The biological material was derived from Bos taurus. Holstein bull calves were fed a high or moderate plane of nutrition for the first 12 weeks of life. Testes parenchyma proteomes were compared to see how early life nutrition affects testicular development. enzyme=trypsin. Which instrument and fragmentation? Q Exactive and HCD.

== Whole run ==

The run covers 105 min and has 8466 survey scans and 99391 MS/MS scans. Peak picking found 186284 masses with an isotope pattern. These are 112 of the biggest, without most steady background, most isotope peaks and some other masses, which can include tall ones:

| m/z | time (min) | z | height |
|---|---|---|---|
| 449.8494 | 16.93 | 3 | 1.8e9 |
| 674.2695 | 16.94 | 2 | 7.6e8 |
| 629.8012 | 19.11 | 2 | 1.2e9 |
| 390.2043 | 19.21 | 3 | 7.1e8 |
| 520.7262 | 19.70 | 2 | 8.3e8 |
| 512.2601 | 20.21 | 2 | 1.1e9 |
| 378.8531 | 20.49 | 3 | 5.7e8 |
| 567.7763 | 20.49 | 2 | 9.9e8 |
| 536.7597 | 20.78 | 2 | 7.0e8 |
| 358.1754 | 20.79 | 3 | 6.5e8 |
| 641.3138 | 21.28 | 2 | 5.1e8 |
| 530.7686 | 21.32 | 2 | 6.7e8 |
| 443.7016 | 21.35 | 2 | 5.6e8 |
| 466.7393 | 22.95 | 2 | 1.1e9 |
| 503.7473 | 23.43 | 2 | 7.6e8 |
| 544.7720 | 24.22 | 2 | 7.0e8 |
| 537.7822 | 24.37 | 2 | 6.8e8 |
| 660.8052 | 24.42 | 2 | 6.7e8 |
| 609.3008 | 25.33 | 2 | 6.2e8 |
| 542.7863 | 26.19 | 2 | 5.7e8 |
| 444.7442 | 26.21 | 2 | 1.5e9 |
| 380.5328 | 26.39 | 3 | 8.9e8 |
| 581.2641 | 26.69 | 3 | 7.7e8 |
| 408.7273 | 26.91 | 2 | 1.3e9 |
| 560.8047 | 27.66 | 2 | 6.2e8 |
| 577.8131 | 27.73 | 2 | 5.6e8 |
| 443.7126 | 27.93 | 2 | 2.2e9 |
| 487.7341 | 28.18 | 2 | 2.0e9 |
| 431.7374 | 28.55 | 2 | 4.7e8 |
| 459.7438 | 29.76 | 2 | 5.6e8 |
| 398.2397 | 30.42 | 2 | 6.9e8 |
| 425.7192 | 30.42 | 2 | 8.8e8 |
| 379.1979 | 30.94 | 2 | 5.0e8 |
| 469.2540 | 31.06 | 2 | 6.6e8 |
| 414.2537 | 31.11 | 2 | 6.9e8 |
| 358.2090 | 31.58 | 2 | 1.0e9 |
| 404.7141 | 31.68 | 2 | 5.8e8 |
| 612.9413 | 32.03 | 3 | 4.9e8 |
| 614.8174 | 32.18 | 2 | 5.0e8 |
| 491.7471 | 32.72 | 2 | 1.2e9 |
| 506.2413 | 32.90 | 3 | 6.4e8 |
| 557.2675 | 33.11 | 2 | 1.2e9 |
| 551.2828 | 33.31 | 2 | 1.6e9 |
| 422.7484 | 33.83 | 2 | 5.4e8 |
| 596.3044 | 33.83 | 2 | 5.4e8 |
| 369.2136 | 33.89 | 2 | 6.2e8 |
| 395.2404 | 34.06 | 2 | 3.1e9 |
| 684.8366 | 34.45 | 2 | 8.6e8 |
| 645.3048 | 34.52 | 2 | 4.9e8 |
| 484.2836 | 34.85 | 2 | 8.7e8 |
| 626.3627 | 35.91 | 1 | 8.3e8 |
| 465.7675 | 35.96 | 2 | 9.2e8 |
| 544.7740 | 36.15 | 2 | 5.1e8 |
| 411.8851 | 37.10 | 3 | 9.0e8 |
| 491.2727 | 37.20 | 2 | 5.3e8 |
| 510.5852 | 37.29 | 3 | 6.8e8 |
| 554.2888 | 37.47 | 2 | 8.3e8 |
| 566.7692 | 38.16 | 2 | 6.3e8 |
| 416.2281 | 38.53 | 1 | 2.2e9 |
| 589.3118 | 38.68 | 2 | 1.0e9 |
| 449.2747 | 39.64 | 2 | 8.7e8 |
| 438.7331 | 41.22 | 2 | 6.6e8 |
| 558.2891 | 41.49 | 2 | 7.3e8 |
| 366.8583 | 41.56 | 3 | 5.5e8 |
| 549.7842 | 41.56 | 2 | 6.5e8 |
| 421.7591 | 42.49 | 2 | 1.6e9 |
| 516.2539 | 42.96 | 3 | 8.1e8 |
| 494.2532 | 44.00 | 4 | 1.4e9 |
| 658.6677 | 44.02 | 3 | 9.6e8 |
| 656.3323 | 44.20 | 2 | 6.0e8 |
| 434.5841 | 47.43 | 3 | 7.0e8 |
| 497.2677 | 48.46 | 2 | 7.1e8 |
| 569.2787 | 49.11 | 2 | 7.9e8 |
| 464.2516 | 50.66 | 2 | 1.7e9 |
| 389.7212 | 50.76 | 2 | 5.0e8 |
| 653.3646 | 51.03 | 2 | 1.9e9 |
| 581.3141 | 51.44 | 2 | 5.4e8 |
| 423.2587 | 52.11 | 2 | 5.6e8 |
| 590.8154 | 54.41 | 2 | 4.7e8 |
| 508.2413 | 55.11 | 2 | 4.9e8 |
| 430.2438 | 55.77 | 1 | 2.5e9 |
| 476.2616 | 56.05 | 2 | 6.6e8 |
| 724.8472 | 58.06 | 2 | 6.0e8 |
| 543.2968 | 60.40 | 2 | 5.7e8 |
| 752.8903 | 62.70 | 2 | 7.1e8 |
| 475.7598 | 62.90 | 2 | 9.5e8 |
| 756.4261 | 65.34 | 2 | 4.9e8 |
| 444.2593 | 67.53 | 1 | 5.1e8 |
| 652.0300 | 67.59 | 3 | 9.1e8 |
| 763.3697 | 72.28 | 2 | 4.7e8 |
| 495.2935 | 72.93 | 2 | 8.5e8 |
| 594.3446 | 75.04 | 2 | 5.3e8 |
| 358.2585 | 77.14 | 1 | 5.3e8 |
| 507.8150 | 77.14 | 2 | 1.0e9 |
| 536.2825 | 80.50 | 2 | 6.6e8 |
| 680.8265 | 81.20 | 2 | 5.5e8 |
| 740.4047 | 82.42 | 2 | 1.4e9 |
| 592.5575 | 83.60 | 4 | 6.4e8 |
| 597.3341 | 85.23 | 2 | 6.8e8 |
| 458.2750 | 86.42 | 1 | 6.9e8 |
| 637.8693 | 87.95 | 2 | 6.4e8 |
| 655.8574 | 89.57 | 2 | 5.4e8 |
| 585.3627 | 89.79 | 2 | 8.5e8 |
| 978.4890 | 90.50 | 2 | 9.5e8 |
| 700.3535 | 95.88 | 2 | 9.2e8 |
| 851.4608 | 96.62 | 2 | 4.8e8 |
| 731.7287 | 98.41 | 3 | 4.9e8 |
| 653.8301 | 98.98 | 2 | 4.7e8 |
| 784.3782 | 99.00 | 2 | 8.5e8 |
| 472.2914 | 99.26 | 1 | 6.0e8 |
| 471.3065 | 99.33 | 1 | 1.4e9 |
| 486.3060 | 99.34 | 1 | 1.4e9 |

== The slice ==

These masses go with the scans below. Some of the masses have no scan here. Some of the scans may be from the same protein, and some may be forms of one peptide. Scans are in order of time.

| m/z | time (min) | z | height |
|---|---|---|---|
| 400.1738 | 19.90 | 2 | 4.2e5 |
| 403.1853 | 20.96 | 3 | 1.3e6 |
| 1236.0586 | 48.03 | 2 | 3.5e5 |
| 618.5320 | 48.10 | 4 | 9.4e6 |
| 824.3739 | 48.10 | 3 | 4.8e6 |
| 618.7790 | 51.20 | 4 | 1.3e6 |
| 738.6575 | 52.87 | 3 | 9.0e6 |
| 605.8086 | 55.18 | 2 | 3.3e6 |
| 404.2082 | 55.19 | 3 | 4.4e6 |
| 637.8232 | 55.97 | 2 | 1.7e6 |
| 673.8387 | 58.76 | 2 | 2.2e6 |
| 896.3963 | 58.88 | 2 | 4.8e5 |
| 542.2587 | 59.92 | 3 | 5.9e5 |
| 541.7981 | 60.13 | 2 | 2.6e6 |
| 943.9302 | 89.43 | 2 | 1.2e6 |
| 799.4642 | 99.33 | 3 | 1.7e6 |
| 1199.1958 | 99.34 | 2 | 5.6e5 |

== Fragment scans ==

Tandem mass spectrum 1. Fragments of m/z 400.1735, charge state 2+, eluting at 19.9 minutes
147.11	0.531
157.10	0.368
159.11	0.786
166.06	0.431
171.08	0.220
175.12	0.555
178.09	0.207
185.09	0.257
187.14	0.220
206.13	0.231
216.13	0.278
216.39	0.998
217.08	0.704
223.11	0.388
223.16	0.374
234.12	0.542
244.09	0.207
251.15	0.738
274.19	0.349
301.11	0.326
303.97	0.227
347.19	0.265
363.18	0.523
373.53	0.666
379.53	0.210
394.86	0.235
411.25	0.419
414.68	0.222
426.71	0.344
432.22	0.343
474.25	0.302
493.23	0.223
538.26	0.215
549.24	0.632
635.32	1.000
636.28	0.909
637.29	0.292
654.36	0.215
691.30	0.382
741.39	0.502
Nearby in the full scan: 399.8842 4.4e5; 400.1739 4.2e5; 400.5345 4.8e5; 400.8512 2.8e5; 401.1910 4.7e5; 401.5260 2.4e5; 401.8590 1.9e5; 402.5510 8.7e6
Proposed sequence: YSADGMR
Confidence: 98%
Explained peaks: 175.12 y1 | 363.18 y3 | 549.24 y5 | 636.28 y6 | 223.11 a2

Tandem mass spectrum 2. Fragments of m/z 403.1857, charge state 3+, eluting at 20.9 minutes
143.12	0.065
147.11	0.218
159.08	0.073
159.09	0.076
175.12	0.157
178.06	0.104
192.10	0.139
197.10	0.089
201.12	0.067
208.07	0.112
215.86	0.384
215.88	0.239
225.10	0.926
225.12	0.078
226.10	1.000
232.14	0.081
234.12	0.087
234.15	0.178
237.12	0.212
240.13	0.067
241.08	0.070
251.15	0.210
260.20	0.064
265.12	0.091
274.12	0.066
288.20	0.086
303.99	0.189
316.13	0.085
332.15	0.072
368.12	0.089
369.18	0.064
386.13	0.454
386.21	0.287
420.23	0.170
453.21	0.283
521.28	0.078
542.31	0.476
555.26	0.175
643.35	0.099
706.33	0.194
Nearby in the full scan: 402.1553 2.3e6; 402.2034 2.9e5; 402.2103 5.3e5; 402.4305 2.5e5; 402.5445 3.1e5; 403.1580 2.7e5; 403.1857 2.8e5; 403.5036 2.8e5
Proposed sequence: LHSDM(+15.99)STWSK
Confidence: 99%
Explained peaks: 147.11 y1 | 234.15 y2 | 420.23 y3 | 521.28 y4 | 251.15 b2 | 453.21 b4 | 159.09 immonium W

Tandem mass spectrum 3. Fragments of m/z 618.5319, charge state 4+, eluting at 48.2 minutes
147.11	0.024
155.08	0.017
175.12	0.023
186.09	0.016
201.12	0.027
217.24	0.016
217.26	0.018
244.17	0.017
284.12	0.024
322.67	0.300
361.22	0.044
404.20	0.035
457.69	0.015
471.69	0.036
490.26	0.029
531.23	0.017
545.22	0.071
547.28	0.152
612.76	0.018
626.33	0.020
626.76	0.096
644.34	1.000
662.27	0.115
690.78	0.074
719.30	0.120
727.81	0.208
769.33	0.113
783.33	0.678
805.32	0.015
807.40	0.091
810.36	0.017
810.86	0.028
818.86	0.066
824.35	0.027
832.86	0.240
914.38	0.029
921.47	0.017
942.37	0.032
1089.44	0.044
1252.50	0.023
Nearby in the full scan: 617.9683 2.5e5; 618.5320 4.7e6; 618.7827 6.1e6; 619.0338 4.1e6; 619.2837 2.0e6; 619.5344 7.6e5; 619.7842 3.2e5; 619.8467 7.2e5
Proposed sequence: TREEEC(+57.02)HFYAGGQVYPGEVSR
Confidence: 99%
Explained peaks: 175.12 y1 | 361.22 y3 | 490.26 y4 | 547.28 y5 | 644.34 y6 | 322.67 y6++ | 807.40 y7 | 404.20 y7++ | 805.32 b6 | 942.37 b7 | 471.69 b7++ | 1089.44 b8 | 545.22 b8++ | 1252.50 b9 | 626.76 b9++ | 662.27 b10++ | 690.78 b11++ | 719.30 b12++ | 783.33 b13++ | 832.86 b14++ | 914.38 b15++ | 626.33 y6-H2O | 824.35 b14-NH3++ | 155.08 internal PG | 186.09 internal GQ | 284.12 internal PGE

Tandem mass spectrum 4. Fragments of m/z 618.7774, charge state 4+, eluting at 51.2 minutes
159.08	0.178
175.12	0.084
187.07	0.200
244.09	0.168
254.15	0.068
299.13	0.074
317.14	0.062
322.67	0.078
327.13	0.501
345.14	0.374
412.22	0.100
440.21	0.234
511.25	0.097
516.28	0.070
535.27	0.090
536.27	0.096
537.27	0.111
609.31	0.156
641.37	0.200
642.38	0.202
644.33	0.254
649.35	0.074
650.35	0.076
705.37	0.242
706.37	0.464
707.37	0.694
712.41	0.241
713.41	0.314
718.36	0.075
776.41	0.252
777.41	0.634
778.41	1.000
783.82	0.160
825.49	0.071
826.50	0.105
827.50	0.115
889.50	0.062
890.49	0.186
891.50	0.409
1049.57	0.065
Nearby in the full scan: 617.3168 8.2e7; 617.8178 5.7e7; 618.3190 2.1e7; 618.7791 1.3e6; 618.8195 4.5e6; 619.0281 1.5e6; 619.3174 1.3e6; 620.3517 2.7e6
Proposed sequence: no peptide assigned

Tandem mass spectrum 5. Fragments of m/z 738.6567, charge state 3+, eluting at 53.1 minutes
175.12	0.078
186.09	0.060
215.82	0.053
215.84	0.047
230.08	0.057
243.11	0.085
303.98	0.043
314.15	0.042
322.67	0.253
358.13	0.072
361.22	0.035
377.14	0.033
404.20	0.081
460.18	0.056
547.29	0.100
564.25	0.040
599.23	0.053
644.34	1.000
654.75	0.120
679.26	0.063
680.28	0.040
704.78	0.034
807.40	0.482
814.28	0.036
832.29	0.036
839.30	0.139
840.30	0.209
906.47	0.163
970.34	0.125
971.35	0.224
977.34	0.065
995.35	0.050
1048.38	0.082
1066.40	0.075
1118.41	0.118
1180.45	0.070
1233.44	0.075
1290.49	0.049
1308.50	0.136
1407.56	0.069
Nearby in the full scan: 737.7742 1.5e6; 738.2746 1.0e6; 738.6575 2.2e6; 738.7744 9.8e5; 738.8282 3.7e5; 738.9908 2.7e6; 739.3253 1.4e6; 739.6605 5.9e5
Compared with scan 3, the neutral mass is about 257.15 Da lighter. Shared peaks include that scan's y1, y3, y5, y6, y6++, y7 and y7++. Moved by the same mass, divided by the ion's charge: that scan's b8 to 832.29 (b6 here), b9 to 995.35 (b7 here), b13++ to 654.75 (b11++ here).
Proposed sequence: EEEC(+57.02)HFYAGGQVYPGEVSR
Confidence: 99%
Explained peaks: 175.12 y1 | 361.22 y3 | 547.29 y5 | 644.34 y6 | 322.67 y6++ | 807.40 y7 | 404.20 y7++ | 906.47 y8 | 832.29 b6 | 995.35 b7 | 1066.40 b8 | 1180.45 b10 | 1308.50 b11 | 654.75 b11++ | 1407.56 b12 | 814.28 b6-H2O | 977.34 b7-H2O | 1048.38 b8-H2O | 1290.49 b11-H2O | 186.09 internal GQ | 314.15 internal AGGQ
Further peaks fit a co-eluting peptide: GANDFMC(+57.02)DEMER (2+), giving 243.11 b3 | 358.13 b4 | 564.25 y4 | 839.30 y6 | 970.34 y7

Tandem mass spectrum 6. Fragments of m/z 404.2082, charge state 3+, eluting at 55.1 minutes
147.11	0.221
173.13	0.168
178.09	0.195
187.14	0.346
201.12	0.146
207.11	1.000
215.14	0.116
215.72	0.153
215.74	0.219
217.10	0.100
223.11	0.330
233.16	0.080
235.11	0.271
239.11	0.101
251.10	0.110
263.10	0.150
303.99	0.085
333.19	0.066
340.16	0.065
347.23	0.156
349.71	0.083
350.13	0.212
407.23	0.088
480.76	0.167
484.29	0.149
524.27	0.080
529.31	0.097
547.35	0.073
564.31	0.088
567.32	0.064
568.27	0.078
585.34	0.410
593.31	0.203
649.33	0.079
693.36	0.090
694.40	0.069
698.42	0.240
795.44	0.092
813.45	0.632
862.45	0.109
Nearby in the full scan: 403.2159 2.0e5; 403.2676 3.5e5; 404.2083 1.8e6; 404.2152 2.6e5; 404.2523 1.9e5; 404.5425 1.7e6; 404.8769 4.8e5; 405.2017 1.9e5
Proposed sequence: YSFDITHTVK
Confidence: 99%
Explained peaks: 147.11 y1 | 347.23 y3 | 484.29 y4 | 585.34 y5 | 698.42 y6 | 349.71 y6++ | 813.45 y7 | 407.23 y7++ | 480.76 y8++ | 251.10 b2 | 567.32 y5-H2O | 795.44 y7-H2O | 223.11 a2 | 340.16 internal THT | 350.13 internal SFD

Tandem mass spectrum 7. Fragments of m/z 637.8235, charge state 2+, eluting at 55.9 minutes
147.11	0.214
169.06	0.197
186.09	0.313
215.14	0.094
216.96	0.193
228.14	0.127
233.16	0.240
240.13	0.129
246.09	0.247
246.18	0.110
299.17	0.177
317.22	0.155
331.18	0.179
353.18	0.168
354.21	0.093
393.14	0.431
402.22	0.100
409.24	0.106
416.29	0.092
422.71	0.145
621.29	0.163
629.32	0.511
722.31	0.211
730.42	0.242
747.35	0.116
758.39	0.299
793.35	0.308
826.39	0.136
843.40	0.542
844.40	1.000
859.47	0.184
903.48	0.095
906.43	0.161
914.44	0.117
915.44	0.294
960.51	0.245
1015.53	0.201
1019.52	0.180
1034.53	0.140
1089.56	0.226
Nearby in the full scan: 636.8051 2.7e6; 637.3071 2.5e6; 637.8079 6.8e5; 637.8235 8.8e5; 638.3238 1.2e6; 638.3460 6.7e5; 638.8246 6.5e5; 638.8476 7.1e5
Proposed sequence: GQETEGAWVGLK
Confidence: 99%
Explained peaks: 147.11 y1 | 317.22 y3 | 416.29 y4 | 730.42 y7 | 859.47 y8 | 960.51 y9 | 1089.56 y10 | 186.09 b2 | 169.06 b2-NH3

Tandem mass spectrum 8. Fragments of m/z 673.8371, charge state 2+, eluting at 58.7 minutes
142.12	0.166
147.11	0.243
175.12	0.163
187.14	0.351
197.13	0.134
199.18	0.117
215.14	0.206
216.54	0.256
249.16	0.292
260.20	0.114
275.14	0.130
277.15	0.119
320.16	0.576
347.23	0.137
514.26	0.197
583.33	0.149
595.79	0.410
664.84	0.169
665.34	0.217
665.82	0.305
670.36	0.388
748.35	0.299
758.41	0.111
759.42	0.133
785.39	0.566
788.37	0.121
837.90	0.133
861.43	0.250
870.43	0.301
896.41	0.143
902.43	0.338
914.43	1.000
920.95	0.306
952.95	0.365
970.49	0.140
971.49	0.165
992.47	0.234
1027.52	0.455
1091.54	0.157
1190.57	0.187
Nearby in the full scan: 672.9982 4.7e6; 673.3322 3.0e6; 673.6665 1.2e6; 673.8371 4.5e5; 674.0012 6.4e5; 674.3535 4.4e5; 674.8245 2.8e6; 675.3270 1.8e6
Proposed sequence: GVYLEDSGHTLR
Confidence: 99%
Explained peaks: 175.12 y1 | 583.33 y5 | 670.36 y6 | 785.39 y7 | 914.43 y8 | 1027.52 y9 | 514.26 y9++ | 1190.57 y10 | 595.79 y10++ | 320.16 b3 | 187.14 internal TL-CO | 197.13 internal TL-H2O | 215.14 internal TL | 249.16 internal YL-CO | 277.15 internal YL

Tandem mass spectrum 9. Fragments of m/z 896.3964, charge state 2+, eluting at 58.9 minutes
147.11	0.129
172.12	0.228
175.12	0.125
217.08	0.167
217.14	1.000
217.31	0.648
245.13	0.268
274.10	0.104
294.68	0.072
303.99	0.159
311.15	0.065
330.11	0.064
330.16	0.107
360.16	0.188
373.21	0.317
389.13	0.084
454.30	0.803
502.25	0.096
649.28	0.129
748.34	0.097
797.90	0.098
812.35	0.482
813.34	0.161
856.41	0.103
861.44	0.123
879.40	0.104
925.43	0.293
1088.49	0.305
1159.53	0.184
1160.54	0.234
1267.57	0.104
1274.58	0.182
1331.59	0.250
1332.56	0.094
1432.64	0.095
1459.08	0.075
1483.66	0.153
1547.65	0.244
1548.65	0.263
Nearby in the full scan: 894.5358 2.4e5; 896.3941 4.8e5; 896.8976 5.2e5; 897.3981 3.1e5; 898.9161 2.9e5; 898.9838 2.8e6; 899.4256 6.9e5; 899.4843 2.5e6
Proposed sequence: MIDTGDAYIYM(+15.99)EPEK
Confidence: 99%
Explained peaks: 147.11 y1 | 373.21 y3 | 502.25 y4 | 649.28 y5 | 812.35 y6 | 925.43 y7 | 1088.49 y8 | 1159.53 y9 | 1274.58 y10 | 1331.59 y11 | 1432.64 y12 | 1547.65 y13 | 245.13 b2 | 360.16 b3 | 1483.66 y13-CH4SO | 217.14 a2 | 217.08 internal DT | 274.10 internal DTG | 330.16 internal IDT | 1160.54 y9 isotope | 1548.65 y13 isotope

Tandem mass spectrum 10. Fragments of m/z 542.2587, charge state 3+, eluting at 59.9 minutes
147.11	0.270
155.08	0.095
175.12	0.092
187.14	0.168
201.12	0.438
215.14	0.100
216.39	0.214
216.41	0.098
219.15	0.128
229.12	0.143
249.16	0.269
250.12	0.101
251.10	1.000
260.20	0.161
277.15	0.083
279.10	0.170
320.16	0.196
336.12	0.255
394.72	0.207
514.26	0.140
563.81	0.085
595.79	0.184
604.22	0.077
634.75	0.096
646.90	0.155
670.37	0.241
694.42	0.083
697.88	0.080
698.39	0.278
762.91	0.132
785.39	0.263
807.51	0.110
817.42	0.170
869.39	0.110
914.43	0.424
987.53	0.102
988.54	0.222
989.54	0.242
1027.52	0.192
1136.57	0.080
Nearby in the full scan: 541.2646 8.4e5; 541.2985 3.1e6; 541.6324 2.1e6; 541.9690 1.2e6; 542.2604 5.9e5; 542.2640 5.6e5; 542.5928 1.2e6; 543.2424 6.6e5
Relative to scan 8, the neutral mass is about 278.09 Da heavier. Shared peaks include scan 8's y1, y6, y7, y8, y9, y9++ and y10++.
Proposed sequence: DYGVYLEDSGHTLR
Confidence: 99%
Explained peaks: 175.12 y1 | 670.37 y6 | 785.39 y7 | 914.43 y8 | 1027.52 y9 | 514.26 y9++ | 595.79 y10++ | 279.10 b2 | 336.12 b3 | 251.10 a2 | 320.16 internal YGV

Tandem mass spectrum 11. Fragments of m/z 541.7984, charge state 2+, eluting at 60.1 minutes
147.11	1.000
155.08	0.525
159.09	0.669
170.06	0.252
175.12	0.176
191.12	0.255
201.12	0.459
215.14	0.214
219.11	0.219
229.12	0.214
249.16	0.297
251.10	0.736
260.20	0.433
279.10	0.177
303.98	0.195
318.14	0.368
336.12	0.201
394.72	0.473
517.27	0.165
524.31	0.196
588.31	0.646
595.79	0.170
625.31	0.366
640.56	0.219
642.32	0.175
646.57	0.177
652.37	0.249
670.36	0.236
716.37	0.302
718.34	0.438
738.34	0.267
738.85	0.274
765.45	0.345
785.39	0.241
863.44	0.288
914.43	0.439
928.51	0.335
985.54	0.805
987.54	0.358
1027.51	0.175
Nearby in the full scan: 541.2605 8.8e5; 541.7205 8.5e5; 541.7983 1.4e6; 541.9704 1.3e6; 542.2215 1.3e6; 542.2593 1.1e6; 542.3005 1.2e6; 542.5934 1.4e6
Proposed sequence: PGYLQTYIK
Confidence: 99%
Explained peaks: 147.11 y1 | 260.20 y2 | 524.31 y4 | 652.37 y5 | 765.45 y6 | 928.51 y7 | 985.54 y8 | 155.08 b2 | 318.14 b3 | 642.32 b6-H2O

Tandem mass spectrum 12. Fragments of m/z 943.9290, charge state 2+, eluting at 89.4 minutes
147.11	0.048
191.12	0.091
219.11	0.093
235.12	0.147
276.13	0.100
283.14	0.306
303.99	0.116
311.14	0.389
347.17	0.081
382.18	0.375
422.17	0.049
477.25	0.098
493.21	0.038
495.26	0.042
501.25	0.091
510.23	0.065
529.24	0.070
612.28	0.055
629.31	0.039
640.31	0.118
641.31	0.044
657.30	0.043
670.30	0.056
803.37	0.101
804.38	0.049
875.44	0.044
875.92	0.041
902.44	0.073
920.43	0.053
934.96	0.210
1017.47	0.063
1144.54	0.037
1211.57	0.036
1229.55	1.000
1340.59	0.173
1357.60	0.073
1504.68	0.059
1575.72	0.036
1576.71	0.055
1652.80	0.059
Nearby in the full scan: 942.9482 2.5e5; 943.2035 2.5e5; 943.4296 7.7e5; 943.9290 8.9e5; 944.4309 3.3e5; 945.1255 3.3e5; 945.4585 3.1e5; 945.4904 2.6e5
Proposed sequence: no confident match

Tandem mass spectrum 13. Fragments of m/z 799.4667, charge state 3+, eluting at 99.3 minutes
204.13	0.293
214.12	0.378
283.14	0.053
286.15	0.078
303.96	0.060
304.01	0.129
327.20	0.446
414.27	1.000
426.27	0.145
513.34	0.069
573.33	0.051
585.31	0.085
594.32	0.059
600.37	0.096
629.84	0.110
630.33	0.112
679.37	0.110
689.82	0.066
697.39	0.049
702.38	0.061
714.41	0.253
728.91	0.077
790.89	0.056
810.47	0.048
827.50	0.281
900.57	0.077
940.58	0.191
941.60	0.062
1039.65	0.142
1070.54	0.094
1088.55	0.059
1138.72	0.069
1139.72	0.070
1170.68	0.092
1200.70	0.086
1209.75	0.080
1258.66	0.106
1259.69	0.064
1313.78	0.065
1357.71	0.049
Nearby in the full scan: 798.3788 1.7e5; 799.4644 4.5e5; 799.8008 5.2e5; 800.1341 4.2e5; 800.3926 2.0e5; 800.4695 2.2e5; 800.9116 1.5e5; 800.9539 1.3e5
Proposed sequence: VNLVFEGIDTVAVVLLNSVPIGK
Confidence: 99%
Explained peaks: 204.13 y2 | 414.27 y4 | 513.34 y5 | 600.37 y6 | 714.41 y7 | 827.50 y8 | 940.58 y9 | 1039.65 y10 | 1138.72 y11 | 1209.75 y12 | 214.12 b2 | 327.20 b3 | 426.27 b4 | 573.33 b5 | 702.38 b6 | 1088.55 b10 | 1258.66 b12 | 697.39 y7-NH3 | 810.47 y8-NH3 | 1070.54 b10-H2O | 1139.72 y11 isotope

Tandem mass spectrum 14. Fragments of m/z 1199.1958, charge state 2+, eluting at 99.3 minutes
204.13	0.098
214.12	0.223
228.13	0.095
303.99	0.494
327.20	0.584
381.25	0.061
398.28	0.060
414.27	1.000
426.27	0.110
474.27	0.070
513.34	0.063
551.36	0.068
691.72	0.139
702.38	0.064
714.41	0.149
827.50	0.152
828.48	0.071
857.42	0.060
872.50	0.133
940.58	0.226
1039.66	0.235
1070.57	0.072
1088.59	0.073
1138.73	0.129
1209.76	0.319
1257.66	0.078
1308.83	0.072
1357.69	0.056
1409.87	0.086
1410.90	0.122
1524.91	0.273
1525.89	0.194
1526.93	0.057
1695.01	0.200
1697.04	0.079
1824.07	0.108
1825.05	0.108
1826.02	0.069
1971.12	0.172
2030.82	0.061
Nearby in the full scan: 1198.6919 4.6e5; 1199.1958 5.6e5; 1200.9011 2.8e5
Proposed sequence: VNLVFEGIDTVAVVLLNSVPIGK via the M+1 peak
Confidence: 99%
Explained peaks: 204.13 y2 | 414.27 y4 | 513.34 y5 | 714.41 y7 | 827.50 y8 | 940.58 y9 | 1039.66 y10 | 1138.73 y11 | 1209.76 y12 | 1308.83 y13 | 1409.87 y14 | 1524.91 y15 | 1695.01 y17 | 1824.07 y18 | 1971.12 y19 | 214.12 b2 | 327.20 b3 | 426.27 b4 | 702.38 b6 | 872.50 b8 | 1070.57 b10-H2O | 398.28 a4 | 228.13 internal NL

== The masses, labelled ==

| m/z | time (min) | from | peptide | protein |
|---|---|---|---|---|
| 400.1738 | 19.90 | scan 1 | YSADGMR | LARS1 |
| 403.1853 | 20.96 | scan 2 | LHSDM(+15.99)STWSK | MANBA |
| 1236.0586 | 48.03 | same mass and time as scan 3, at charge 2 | TREEEC(+57.02)HFYAGGQVYPGEVSR | PRDX4 |
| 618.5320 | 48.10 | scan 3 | TREEEC(+57.02)HFYAGGQVYPGEVSR | PRDX4 |
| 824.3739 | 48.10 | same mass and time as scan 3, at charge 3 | TREEEC(+57.02)HFYAGGQVYPGEVSR | PRDX4 |
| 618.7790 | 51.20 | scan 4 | unknown | - |
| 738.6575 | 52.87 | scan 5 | EEEC(+57.02)HFYAGGQVYPGEVSR | PRDX4 |
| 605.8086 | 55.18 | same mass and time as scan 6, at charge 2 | YSFDITHTVK | MANBA |
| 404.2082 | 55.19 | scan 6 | YSFDITHTVK | MANBA |
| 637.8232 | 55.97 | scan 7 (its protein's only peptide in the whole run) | GQETEGAWVGLK | ARMCX2 (rests on one peptide) |
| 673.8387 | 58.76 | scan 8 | GVYLEDSGHTLR | PRDX4 |
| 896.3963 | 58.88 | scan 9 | MIDTGDAYIYM(+15.99)EPEK | LARS1 |
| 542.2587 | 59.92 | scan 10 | DYGVYLEDSGHTLR | PRDX4 |
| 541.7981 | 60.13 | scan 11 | PGYLQTYIK | MANBA |
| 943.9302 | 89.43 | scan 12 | unknown | - |
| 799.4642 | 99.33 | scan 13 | VNLVFEGIDTVAVVLLNSVPIGK | MANBA |
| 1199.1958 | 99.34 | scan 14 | VNLVFEGIDTVAVVLLNSVPIGK via the M+1 peak | MANBA |

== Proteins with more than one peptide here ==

- Scans 1 and 9: 2 peptides of Leucine--tRNA ligase, cytoplasmic (LARS1, A0A3S5ZPT9). These scans cover residues 498-512 and 734-740 of its 1176 residues.
- Scans 2, 6, 11, 13 and 14: 4 peptides of Beta-mannosidase (MANBA, Q29444). These scans cover residues 86-118, 126-135 and 471-479 of its 879 residues.
- Scans 3, 5, 8 and 10: 4 peptides of Peroxiredoxin-4 (PRDX4, Q9BGI2). These scans cover residues 49-69 and 190-203 of its 274 residues.